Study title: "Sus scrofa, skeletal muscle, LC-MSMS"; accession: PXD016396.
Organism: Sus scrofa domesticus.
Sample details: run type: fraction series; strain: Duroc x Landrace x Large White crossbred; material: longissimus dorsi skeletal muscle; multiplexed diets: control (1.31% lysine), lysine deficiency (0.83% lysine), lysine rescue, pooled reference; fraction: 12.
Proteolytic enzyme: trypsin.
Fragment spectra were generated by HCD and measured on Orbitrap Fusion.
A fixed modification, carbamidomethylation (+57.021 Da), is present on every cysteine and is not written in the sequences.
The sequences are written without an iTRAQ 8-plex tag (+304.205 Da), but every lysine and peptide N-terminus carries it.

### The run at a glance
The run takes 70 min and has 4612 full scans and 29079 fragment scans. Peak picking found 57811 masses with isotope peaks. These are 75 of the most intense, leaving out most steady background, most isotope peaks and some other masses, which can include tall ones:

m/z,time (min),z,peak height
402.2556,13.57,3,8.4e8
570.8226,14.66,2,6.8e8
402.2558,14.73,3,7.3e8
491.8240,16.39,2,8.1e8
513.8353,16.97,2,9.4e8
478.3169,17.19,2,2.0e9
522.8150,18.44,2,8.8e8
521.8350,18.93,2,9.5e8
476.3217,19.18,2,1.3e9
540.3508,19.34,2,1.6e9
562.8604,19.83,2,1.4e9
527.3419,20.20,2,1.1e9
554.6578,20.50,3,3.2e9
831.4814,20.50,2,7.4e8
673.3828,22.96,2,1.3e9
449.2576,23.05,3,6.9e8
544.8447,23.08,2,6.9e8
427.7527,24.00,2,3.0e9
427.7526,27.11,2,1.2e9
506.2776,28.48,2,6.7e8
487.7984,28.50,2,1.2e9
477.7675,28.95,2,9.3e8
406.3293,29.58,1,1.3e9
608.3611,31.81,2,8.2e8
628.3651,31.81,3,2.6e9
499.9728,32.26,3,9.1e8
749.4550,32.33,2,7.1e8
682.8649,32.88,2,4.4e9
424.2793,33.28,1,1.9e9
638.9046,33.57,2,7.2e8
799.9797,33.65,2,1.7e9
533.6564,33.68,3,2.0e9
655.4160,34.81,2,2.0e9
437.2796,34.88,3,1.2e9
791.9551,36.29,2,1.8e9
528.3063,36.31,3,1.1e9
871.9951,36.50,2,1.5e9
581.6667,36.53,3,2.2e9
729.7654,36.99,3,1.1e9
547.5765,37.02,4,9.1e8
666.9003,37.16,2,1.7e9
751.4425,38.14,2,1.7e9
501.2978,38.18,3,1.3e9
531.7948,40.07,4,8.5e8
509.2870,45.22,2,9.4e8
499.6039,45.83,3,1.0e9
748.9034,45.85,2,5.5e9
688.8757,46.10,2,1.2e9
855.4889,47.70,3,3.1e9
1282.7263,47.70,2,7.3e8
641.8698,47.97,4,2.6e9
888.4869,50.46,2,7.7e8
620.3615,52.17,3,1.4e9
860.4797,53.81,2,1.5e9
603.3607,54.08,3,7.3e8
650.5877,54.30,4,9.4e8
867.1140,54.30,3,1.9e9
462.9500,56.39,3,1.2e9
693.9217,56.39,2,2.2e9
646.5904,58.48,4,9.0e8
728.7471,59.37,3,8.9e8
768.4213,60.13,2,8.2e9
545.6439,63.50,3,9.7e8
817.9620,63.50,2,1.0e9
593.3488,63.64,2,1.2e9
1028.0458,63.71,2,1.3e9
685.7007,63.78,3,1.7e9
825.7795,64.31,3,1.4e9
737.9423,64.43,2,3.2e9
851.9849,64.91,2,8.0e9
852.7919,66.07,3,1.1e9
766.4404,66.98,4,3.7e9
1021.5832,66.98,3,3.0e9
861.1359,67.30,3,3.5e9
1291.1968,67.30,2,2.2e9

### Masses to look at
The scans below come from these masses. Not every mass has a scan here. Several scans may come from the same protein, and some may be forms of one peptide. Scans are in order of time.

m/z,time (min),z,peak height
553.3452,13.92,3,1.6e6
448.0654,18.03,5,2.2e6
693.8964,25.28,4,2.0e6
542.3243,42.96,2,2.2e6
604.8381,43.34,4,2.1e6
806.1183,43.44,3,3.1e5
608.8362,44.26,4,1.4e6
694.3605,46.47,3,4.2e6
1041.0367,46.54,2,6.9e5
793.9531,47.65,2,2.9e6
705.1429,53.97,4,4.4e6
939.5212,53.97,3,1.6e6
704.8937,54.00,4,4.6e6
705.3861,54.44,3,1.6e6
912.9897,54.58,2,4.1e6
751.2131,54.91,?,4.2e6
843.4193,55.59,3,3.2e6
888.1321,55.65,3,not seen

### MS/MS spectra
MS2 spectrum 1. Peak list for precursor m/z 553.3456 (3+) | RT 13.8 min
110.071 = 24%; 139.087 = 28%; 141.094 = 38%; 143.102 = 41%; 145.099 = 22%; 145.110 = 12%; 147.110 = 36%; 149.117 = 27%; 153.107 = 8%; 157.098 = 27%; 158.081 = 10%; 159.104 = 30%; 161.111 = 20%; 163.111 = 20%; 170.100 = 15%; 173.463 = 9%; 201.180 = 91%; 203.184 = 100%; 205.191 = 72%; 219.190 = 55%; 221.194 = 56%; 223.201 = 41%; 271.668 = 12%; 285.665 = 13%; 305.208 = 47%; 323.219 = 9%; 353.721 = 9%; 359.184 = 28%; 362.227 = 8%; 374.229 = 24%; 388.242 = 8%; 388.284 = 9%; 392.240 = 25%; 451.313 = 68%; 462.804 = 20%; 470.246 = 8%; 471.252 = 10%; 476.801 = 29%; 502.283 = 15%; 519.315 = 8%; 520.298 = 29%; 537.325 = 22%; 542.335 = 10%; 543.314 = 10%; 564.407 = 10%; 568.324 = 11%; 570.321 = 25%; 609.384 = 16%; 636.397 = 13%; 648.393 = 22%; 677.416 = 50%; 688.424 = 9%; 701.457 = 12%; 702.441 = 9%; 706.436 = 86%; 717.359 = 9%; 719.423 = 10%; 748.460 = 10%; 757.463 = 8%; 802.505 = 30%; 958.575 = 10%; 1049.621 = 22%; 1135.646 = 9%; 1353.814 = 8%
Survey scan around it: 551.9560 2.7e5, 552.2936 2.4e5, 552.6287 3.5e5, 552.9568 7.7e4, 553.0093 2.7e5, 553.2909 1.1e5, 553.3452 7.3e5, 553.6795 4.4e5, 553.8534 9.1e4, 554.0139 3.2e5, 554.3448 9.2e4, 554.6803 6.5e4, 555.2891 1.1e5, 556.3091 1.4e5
Explained peaks: -
Suggested sequence: no reliable match

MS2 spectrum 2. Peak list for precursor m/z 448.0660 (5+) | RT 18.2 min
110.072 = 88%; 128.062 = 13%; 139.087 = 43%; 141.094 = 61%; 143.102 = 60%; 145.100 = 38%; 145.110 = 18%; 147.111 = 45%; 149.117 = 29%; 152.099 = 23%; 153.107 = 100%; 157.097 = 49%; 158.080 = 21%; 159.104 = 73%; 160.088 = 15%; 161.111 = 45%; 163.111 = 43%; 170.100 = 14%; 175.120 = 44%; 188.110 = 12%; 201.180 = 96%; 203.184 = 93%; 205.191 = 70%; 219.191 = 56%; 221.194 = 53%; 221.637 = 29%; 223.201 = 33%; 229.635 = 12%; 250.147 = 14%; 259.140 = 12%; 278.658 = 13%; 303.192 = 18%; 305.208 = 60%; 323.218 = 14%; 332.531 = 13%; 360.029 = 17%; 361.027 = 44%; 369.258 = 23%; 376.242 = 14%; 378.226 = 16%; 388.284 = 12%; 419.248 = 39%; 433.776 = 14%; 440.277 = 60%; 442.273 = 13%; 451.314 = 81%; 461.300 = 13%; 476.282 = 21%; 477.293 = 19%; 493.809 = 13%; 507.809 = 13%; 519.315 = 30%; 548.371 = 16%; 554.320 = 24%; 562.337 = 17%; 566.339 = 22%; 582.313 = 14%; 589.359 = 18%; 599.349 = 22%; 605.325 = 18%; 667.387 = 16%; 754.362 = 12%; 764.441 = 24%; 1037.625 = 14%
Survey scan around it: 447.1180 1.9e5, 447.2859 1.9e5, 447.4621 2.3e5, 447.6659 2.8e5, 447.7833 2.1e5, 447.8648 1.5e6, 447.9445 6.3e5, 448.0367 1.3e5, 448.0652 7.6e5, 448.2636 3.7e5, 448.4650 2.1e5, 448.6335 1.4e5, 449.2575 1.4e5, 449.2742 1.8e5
Explained peaks: -
Suggested sequence: none found

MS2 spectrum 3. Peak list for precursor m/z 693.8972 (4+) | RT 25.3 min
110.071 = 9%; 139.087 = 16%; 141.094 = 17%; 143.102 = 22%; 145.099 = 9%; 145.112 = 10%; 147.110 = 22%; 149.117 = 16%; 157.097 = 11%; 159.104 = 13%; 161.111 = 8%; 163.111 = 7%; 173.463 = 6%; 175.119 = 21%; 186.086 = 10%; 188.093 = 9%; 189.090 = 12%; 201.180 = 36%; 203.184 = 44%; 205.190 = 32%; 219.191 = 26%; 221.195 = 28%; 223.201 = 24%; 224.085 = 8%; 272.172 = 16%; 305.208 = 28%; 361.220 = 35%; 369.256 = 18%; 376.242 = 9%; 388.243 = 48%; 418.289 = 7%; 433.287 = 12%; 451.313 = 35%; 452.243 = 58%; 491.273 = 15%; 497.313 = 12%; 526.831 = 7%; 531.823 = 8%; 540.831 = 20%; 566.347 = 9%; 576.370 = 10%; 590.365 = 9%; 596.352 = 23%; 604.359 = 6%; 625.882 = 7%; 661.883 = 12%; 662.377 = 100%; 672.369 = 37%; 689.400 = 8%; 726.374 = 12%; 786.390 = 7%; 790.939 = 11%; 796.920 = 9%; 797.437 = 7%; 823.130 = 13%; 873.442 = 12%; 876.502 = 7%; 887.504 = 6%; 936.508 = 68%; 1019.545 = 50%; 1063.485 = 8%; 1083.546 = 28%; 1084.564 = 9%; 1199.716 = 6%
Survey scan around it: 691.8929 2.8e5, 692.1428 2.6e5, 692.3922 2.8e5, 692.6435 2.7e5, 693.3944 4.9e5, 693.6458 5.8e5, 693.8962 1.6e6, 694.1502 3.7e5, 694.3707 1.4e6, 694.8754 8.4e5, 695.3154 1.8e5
Explained peaks:
175.12  y1
361.22  y3
672.37  y6
596.35  y8^2
796.92  y13^2
369.26  b1^2
433.29  b2^2
497.31  b3^2
540.83  b4^2
590.37  b5^2
625.88  b6^2
790.94  b10^2
531.82  b4-H2O^2
689.40  precursor-NH3^4
Suggested sequence: KQQSVAGSADSKPVDVSR selected as M+1 [0.99]
From: Aminoacyl tRNA synthetase complex interacting multifunctional protein 1 (AIMP1, A0A8D0S2R8)

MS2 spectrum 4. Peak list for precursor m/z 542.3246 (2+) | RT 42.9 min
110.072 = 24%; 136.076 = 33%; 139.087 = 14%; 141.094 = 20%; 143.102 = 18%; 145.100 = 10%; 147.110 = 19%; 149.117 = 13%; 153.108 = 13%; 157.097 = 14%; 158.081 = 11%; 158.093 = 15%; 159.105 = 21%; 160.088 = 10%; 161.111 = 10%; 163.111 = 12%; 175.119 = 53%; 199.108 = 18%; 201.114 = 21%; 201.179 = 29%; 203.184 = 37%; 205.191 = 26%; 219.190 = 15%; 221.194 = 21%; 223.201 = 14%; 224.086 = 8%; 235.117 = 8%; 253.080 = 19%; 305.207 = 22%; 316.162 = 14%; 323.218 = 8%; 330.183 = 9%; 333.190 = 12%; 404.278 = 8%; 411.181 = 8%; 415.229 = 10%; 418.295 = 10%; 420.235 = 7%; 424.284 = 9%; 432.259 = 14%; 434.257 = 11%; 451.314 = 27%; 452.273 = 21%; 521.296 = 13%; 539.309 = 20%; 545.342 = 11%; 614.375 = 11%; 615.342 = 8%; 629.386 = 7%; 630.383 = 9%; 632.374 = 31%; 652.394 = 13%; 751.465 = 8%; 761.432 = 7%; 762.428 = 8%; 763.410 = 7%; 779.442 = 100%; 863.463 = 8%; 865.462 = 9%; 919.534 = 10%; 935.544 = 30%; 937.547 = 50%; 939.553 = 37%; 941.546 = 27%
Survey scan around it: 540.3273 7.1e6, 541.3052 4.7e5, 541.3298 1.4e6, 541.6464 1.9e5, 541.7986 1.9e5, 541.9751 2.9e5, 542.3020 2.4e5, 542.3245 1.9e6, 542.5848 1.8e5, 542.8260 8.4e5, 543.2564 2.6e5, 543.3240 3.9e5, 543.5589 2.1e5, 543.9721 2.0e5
Explained peaks:
175.12  y1
333.19  y3
432.26  y4
545.34  y5
632.37  y6
452.27  b1
539.31  b2
652.39  b3
751.47  b4
158.09  y1-NH3
316.16  y3-NH3
415.23  y4-NH3
615.34  y6-NH3
521.30  b2-H2O
424.28  a1
Suggested sequence: FSIVGTR [0.95]
From: Nuclear cap-binding protein subunit 1 (NCBP1, A0A4X1UCA5)

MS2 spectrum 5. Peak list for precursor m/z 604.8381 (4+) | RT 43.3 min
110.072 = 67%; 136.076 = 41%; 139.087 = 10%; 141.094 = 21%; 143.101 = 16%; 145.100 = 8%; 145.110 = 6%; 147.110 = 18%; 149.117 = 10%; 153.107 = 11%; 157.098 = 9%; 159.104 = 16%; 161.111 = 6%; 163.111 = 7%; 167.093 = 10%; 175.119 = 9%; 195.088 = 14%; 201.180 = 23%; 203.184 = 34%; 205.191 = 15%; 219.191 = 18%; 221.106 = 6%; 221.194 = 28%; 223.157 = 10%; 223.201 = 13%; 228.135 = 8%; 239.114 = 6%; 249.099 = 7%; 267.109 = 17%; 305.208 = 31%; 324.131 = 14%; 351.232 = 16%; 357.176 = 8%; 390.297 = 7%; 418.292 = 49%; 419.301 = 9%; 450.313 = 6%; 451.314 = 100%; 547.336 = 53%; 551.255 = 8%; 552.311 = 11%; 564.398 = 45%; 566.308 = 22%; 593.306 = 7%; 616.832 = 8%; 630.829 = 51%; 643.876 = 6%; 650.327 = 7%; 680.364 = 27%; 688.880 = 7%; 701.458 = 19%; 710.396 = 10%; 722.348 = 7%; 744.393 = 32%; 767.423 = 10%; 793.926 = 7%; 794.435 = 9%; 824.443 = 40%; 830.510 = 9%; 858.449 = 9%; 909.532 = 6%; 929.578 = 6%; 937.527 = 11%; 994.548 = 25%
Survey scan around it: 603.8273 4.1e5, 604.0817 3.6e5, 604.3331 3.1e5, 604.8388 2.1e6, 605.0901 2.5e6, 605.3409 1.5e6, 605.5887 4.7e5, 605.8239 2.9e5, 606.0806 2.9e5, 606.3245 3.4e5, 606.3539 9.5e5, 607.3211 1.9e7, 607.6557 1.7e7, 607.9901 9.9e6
Explained peaks:
451.31  y1
564.40  y2
701.46  y3
351.23  y3^2
830.51  y4
929.58  y5
418.29  b1
547.34  b2
710.40  b3
767.42  b4
824.44  b5
937.53  b6
994.55  b7
566.31  b8^2
630.83  b9^2
680.36  b10^2
744.39  b11^2
793.93  b12^2
858.45  b13^2
390.30  a1
909.53  a6
167.09  int GH-CO
195.09  int GH
228.14  int VQ
239.11  int HE-CO
249.10  int HE-H2O
267.11  int HE
324.13  int GHE
357.18  int EVQ
110.07  imm H
136.08  imm Y
Suggested sequence: IEYGGLGHEVQVEHIK [0.99]
From: Carboxymethylenebutenolidase homolog (A0A8D1QRX3)

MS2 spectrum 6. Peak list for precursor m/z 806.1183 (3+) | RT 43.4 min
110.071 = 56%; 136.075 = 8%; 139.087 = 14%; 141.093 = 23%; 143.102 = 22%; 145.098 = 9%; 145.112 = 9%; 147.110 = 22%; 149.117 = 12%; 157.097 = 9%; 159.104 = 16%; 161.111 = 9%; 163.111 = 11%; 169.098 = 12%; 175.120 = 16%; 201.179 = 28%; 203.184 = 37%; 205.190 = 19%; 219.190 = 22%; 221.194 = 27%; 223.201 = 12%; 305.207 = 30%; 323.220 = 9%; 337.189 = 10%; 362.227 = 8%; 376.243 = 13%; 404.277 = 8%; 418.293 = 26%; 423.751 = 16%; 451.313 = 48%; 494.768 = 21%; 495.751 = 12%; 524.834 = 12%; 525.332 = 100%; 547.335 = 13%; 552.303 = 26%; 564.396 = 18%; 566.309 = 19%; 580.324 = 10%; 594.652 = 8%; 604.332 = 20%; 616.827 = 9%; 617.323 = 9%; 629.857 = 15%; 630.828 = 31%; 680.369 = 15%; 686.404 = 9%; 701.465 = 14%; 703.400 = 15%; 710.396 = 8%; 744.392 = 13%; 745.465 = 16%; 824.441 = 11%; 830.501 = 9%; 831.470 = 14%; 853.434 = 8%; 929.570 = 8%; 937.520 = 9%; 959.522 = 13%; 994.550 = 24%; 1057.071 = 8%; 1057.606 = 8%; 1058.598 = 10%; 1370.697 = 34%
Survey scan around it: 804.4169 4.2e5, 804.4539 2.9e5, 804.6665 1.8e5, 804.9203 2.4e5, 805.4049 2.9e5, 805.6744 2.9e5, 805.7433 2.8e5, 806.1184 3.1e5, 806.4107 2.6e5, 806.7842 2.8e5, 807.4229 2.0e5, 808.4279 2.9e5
Same neutral mass as scan 5, in a different charge state and at about the same time. Recurring here: scan 5's b9^2, b10^2, b11^2, y1, y2, y3, y4 and y5.
Explained peaks:
451.31  y1
564.40  y2
701.47  y3
830.50  y4
929.57  y5
418.29  b1
547.34  b2
710.40  b3
824.44  b5
937.52  b6
994.55  b7
566.31  b8^2
630.83  b9^2
680.37  b10^2
744.39  b11^2
703.40  y9-NH3^2
110.07  imm H
136.08  imm Y
Suggested sequence: IEYGGLGHEVQVEHIK [0.99]
From: Carboxymethylenebutenolidase homolog (A0A8D1QRX3)

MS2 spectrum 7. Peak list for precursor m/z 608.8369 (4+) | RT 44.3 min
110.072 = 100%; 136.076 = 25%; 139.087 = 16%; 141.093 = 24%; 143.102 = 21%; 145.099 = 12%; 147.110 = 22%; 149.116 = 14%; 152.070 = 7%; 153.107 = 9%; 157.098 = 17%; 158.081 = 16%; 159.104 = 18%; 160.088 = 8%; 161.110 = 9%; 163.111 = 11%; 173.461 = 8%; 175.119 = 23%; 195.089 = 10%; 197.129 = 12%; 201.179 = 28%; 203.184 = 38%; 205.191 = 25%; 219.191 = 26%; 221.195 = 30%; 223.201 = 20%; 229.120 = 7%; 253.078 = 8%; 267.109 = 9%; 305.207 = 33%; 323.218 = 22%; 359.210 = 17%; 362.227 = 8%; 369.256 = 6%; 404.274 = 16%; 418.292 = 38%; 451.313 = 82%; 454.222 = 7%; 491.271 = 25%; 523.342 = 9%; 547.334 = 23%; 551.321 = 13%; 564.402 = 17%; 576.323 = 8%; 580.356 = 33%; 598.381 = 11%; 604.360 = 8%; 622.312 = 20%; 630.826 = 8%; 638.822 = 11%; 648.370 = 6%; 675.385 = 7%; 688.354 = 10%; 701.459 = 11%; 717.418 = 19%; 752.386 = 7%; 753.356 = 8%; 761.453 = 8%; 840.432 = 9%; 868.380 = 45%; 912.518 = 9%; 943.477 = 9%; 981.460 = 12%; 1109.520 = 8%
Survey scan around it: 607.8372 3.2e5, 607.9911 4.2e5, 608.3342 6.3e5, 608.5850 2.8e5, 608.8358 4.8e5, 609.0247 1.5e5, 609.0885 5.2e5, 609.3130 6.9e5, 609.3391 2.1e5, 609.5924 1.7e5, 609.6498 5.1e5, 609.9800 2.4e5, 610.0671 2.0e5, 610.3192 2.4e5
Explained peaks:
451.31  y1
564.40  y2
701.46  y3
418.29  b1
547.33  b2
638.82  b9^2
688.35  b10^2
752.39  b11^2
110.07  imm H
136.08  imm Y
305.21  whole tag
Suggested sequence: IEYGGLGH[Oxidation]EVQVEHIK [0.30]; or another sequence or form [0.70]
From: Carboxymethylenebutenolidase homolog (A0A8D1QRX3), if the peptide is right

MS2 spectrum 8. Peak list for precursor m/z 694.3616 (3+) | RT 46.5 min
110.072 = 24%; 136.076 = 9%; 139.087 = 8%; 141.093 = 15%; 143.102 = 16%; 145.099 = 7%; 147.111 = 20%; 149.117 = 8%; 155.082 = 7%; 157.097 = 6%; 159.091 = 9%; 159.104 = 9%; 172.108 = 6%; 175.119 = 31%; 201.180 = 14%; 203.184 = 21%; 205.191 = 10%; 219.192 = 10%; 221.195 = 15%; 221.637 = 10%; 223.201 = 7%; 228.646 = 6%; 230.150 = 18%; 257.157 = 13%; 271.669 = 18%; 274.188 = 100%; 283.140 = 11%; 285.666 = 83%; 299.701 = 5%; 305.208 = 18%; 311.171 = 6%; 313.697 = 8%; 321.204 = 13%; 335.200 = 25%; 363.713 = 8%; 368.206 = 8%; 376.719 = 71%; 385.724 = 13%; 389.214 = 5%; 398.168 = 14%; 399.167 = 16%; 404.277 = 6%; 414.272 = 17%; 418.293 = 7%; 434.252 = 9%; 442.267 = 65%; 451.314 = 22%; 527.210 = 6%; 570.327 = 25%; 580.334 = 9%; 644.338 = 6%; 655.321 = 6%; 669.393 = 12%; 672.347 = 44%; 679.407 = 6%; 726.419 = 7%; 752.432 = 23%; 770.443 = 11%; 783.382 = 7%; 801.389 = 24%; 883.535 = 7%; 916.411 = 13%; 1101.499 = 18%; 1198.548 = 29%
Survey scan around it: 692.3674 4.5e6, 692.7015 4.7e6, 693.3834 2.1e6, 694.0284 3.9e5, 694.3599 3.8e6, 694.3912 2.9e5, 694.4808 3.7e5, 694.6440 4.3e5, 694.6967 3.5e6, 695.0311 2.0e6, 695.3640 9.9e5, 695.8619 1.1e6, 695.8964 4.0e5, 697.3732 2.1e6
Explained peaks:
175.12  y1
274.19  y2
389.21  y3
672.35  y5
801.39  y6
916.41  y7
1101.50  y9
1198.55  y10
442.27  b1
221.64  b1^2
570.33  b2
285.67  b2^2
669.39  b3
335.20  b3^2
770.44  b4
385.72  b4^2
883.54  b5
257.16  y2-NH3
655.32  y5-NH3
783.38  y6-H2O
752.43  b4-H2O
376.72  b4-H2O^2
414.27  a1
155.08  int PG
283.14  int PGQ
398.17  int PGQD
399.17  int PWD
527.21  int PGQDE
110.07  imm H
159.09  imm W
Suggested sequence: HQVTLPGQDEPWDVR [0.99]
From: Ubiquitin-related modifier 1 (URM1, A0A4X1TY17)

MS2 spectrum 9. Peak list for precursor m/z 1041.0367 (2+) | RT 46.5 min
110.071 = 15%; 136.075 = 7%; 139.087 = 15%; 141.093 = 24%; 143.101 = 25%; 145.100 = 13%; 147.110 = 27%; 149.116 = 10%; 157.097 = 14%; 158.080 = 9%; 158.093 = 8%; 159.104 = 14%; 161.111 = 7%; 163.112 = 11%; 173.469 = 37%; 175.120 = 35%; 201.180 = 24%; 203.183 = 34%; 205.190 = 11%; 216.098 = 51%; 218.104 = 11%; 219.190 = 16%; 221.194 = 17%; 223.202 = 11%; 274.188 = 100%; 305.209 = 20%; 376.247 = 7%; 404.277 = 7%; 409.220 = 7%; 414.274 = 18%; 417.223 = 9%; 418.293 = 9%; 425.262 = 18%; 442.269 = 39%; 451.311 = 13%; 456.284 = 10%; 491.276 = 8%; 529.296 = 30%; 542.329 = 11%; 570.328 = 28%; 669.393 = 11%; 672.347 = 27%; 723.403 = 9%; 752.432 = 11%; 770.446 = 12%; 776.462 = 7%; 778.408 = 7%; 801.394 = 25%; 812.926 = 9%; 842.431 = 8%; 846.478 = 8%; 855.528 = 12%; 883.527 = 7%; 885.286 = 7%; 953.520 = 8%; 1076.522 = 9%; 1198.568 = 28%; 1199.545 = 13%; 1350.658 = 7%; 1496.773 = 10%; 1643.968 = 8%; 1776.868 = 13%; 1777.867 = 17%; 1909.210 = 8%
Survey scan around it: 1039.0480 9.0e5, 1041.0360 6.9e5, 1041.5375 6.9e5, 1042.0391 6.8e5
Same neutral mass as scan 8, in a different charge state and at about the same time. The peaks in common include scan 8's b3, b4, b5, y1, y2, y5, y6 and y10.
Explained peaks:
175.12  y1
274.19  y2
672.35  y5
801.39  y6
1198.57  y10
442.27  b1
570.33  b2
669.39  b3
770.45  b4
883.53  b5
158.09  y1-NH3
752.43  b4-H2O
414.27  a1
542.33  a2
110.07  imm H
Suggested sequence: HQVTLPGQDEPWDVR [0.99]
From: Ubiquitin-related modifier 1 (URM1, A0A4X1TY17)

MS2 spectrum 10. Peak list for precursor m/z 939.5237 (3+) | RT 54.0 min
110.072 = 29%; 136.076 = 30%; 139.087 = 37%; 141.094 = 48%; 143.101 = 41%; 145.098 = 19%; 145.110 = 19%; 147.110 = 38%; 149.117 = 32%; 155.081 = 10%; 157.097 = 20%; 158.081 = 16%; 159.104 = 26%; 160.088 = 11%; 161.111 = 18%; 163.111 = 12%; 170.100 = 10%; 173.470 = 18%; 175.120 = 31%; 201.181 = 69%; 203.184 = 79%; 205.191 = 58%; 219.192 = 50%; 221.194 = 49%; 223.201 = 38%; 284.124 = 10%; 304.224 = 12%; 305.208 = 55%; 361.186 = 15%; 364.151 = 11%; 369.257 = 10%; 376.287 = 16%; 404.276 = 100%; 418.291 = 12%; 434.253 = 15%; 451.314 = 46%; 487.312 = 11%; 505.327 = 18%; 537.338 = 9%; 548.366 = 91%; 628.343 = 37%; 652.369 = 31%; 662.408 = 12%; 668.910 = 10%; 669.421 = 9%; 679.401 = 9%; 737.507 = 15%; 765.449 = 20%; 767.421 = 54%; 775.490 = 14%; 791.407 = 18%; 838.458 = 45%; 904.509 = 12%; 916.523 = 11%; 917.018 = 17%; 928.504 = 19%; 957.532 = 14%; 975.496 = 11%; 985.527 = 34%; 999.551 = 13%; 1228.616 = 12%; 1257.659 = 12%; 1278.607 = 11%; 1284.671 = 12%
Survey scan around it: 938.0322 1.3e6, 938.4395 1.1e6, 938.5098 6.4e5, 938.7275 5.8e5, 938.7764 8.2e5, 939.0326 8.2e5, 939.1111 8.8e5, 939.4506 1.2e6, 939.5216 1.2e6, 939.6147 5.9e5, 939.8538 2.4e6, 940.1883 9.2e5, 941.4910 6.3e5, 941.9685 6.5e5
Explained peaks:
451.31  y1
548.37  y2
662.41  y3
775.49  y4
668.91  y6^2
916.52  y11^2
404.28  b1
505.33  b2
767.42  b4
838.46  b5
985.53  b6
487.31  b2-H2O
376.29  a1
957.53  a6
284.12  int PGE
928.50  int PGEPDK
917.02  y11^2+i
Suggested sequence: VTFDAFPGEPDKELNPK [0.95]
From: Aminoacyl tRNA synthetase complex interacting multifunctional protein 1 (AIMP1, A0A8D0S2R8)

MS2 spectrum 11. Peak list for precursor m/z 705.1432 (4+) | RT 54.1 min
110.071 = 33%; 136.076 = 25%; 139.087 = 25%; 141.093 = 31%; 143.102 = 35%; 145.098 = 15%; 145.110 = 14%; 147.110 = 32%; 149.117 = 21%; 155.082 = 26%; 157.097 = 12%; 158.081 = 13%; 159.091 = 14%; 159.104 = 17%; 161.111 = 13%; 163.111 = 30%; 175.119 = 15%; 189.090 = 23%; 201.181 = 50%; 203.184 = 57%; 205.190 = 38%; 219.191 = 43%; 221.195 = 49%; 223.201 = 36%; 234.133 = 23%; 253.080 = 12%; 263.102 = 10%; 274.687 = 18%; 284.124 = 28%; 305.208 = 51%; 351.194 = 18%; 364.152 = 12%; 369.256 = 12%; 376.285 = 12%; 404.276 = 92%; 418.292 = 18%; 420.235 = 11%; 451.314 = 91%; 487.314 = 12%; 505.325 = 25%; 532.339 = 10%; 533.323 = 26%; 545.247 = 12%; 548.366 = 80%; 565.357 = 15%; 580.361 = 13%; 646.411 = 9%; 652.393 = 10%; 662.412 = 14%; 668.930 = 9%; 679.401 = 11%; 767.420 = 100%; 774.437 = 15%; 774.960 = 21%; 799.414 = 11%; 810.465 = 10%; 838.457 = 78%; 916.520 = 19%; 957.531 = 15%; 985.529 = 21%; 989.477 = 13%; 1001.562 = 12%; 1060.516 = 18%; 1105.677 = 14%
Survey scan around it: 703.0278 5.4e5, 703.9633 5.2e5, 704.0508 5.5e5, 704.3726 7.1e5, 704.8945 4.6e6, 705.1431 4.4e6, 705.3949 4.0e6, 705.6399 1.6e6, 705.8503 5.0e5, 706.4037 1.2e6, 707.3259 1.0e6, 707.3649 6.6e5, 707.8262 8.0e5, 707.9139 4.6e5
Explained peaks:
451.31  y1
548.37  y2
274.69  y2^2
662.41  y3
668.93  y6^2
774.96  y8^2
916.52  y11^2
404.28  b1
505.33  b2
652.39  b3
767.42  b4
838.46  b5
985.53  b6
487.31  b2-H2O
376.29  a1
810.47  a5
957.53  a6
284.12  int PGE
Suggested sequence: VTFDAFPGEPDKELNPK selected as M+1 [0.99]
From: Aminoacyl tRNA synthetase complex interacting multifunctional protein 1 (AIMP1, A0A8D0S2R8)

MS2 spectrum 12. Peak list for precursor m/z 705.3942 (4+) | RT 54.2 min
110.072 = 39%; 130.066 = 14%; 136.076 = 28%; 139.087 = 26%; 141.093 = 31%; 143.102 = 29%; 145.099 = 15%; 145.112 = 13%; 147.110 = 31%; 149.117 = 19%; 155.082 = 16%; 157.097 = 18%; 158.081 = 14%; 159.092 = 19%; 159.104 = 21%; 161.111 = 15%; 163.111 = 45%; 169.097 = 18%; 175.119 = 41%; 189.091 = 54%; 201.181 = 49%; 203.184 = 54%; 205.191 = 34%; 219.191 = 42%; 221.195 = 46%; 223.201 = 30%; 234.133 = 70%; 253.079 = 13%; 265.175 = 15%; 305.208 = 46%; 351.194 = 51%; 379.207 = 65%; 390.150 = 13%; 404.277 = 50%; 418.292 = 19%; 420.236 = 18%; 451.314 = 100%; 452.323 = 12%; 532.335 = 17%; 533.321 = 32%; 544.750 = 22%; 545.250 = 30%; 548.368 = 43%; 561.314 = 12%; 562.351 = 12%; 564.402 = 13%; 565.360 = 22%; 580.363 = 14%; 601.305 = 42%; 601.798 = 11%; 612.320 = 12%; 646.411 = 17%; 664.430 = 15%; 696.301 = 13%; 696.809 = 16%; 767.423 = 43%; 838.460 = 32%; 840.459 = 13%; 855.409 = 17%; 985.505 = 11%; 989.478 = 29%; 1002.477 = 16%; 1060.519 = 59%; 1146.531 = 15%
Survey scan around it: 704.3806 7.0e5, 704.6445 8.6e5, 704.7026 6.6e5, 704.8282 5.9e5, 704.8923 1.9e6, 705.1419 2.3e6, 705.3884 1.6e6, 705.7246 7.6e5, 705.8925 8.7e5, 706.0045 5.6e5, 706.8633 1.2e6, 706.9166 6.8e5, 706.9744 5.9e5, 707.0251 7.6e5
Explained peaks:
451.31  y1
548.37  y2
404.28  b1
767.42  b4
838.46  b5
985.51  b6
Suggested sequence: VTFDAFPGEPDKELNPK selected as M+2 [0.65]; or VTFDAFPGEPDKELN[Deamidated]PK selected as M+1 [0.05]; or another sequence or form [0.30]
The extra dalton could be deamidation or an isotope peak.
From: Aminoacyl tRNA synthetase complex interacting multifunctional protein 1 (AIMP1, A0A8D0S2R8), if the peptide is right

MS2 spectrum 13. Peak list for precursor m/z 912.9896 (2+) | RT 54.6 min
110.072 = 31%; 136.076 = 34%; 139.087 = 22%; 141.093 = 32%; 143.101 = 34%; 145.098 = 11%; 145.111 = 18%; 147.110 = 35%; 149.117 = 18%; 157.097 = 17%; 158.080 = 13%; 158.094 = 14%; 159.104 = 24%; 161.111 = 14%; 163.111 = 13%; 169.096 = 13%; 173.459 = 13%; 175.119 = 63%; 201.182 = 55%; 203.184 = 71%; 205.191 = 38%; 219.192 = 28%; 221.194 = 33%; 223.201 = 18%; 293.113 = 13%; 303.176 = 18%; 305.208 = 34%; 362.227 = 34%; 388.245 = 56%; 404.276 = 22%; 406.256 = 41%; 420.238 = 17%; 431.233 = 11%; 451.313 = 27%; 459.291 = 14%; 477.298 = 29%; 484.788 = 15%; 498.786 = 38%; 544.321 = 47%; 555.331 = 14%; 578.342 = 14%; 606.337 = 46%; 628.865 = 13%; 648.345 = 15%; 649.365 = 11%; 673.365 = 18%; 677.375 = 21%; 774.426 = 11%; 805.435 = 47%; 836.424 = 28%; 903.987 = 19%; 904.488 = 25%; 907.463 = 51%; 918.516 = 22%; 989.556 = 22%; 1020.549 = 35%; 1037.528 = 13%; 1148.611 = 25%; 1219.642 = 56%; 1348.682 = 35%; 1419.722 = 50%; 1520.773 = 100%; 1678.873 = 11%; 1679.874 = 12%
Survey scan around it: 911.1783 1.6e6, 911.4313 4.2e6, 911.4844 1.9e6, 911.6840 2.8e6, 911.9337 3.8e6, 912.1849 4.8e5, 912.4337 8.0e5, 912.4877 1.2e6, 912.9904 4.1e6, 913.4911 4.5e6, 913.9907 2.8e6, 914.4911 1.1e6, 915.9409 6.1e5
Explained peaks:
175.12  y1
303.18  y3
431.23  y4
544.32  y5
673.37  y6
836.42  y7
907.46  y8
1020.55  y9
1148.61  y10
1219.64  y11
1348.68  y12
1419.72  y13
406.26  b1
477.30  b2
606.34  b3
677.38  b4
805.44  b5
918.52  b6
989.56  b7
158.09  y1-NH3
459.29  b2-H2O
578.34  a3
903.99  precursor-H2O^2
904.49  precursor-NH3^2
293.11  int YE
136.08  imm Y
Suggested sequence: TAEAQLAYELQGAR [0.99]
From: Flotillin (FLOT2, A0A8D0UCX3)

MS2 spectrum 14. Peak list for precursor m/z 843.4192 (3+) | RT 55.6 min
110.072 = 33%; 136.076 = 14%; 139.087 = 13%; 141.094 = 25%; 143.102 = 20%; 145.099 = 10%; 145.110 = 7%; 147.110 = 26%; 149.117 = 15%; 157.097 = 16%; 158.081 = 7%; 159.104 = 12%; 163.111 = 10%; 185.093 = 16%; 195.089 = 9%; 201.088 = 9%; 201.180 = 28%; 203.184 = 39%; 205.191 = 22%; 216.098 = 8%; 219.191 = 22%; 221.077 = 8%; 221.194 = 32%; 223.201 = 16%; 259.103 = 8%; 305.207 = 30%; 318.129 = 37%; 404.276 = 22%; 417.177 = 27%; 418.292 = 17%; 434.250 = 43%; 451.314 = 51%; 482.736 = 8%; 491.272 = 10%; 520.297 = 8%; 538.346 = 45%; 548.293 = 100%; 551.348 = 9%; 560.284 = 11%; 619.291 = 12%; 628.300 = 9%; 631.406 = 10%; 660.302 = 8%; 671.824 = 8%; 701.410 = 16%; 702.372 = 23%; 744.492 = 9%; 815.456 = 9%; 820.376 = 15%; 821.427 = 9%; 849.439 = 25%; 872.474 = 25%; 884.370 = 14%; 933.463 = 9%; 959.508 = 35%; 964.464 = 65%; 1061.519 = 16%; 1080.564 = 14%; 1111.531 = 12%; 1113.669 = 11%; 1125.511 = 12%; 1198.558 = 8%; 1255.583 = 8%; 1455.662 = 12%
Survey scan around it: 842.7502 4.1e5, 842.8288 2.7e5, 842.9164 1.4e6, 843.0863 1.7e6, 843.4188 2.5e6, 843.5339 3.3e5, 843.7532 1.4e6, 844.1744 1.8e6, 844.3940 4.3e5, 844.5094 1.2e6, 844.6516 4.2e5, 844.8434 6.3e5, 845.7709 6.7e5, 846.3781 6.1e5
Explained peaks:
451.31  y1
538.35  y2
701.41  y3
815.46  y4
872.47  y5
959.51  y6
434.25  b1
548.29  b2
702.37  b4
849.44  b5
964.46  b6
1111.53  b7
1198.56  b8
1255.58  b9
1455.66  b11
520.30  a2
201.09  int AE
216.10  int SGA
259.10  int SGN
417.18  int PGFD
136.08  imm Y
Suggested sequence: ENPGFDFSGAEISGNYSK selected as M+1 [0.99]
From: NudC domain-containing protein 2 (NUDCD2, A0A8D0LZM7)

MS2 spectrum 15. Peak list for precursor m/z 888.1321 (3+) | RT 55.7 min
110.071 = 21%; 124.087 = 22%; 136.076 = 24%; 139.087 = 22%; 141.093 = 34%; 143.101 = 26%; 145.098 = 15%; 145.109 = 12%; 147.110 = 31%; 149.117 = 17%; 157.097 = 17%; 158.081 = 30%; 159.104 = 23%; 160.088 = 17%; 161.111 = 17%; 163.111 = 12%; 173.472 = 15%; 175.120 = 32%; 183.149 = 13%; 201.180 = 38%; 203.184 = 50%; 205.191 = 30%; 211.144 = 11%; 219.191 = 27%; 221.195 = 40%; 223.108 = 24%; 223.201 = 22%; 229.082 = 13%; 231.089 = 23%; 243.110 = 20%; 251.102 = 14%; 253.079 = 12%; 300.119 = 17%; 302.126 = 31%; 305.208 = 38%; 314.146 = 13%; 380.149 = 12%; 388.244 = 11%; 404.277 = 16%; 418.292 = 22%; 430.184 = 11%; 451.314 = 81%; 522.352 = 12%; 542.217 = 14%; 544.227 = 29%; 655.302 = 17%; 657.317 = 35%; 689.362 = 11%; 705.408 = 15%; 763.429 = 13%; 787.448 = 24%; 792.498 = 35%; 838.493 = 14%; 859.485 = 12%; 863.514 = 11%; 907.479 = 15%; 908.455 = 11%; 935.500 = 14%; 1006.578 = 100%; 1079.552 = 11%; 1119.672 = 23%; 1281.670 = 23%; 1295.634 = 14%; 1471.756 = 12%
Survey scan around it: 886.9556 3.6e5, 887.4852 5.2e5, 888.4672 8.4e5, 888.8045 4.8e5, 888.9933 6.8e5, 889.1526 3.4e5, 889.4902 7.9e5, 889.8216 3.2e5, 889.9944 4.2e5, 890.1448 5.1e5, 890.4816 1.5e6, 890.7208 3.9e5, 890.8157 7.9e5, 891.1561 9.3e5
Explained peaks:
451.31  y1
792.50  y4
418.29  b1
907.48  b6
1079.55  b8
1295.63  b10
388.24  y4-NH3^2
Suggested sequence: LGSTEDTATDFQTQAPLMK [0.90]
From: A kinase-anchoring proteins AKAP-5 and AKAP-12 calmodulin (CaM)-binding domain-containing protein (A0A4X1VRB0)

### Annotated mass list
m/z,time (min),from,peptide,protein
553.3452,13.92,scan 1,unlabelled,-
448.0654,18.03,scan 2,unlabelled,-
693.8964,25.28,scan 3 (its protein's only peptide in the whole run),KQQSVAGSADSKPVDVSR selected as M+1,AIMP1 (rests on one peptide)
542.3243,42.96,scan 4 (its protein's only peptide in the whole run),FSIVGTR,NCBP1 (rests on one peptide)
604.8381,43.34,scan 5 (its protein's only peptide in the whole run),IEYGGLGHEVQVEHIK,Carboxymethylenebutenolidase homolog (A0A8D1QRX3) (rests on one peptide)
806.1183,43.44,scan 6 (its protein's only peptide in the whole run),IEYGGLGHEVQVEHIK,Carboxymethylenebutenolidase homolog (A0A8D1QRX3) (rests on one peptide)
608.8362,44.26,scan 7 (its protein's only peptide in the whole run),IEYGGLGH[Oxidation]EVQVEHIK (only a guess),"Carboxymethylenebutenolidase homolog (A0A8D1QRX3), if the peptide is right (rests on one peptide)"
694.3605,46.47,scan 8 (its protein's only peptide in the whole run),HQVTLPGQDEPWDVR,URM1 (rests on one peptide)
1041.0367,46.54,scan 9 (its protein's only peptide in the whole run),HQVTLPGQDEPWDVR,URM1 (rests on one peptide)
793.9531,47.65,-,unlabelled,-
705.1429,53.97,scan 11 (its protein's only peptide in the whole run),VTFDAFPGEPDKELNPK selected as M+1,AIMP1 (rests on one peptide)
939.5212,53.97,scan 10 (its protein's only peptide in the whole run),VTFDAFPGEPDKELNPK,AIMP1 (rests on one peptide)
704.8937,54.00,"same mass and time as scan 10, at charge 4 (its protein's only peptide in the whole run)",VTFDAFPGEPDKELNPK,AIMP1 (rests on one peptide)
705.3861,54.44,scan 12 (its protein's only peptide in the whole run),VTFDAFPGEPDKELNPK selected as M+2 (uncertain),"AIMP1, if the peptide is right (rests on one peptide)"
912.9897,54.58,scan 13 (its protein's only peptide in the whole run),TAEAQLAYELQGAR,FLOT2 (rests on one peptide)
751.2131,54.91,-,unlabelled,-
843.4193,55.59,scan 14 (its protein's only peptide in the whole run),ENPGFDFSGAEISGNYSK selected as M+1,NUDCD2 (rests on one peptide)
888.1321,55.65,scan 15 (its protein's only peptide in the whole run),LGSTEDTATDFQTQAPLMK,A kinase-anchoring proteins AKAP-5 and AKAP-12 calmodulin (CaM)-binding domain-containing protein (A0A4X1VRB0) (rests on one peptide)

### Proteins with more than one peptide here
- Scans 3, 10 and 11: 2 peptides of Aminoacyl tRNA synthetase complex interacting multifunctional protein 1 (AIMP1, A0A8D0S2R8). These scans cover residues 136-153 and 250-266 of its 343 residues. Scan 12 may belong here too.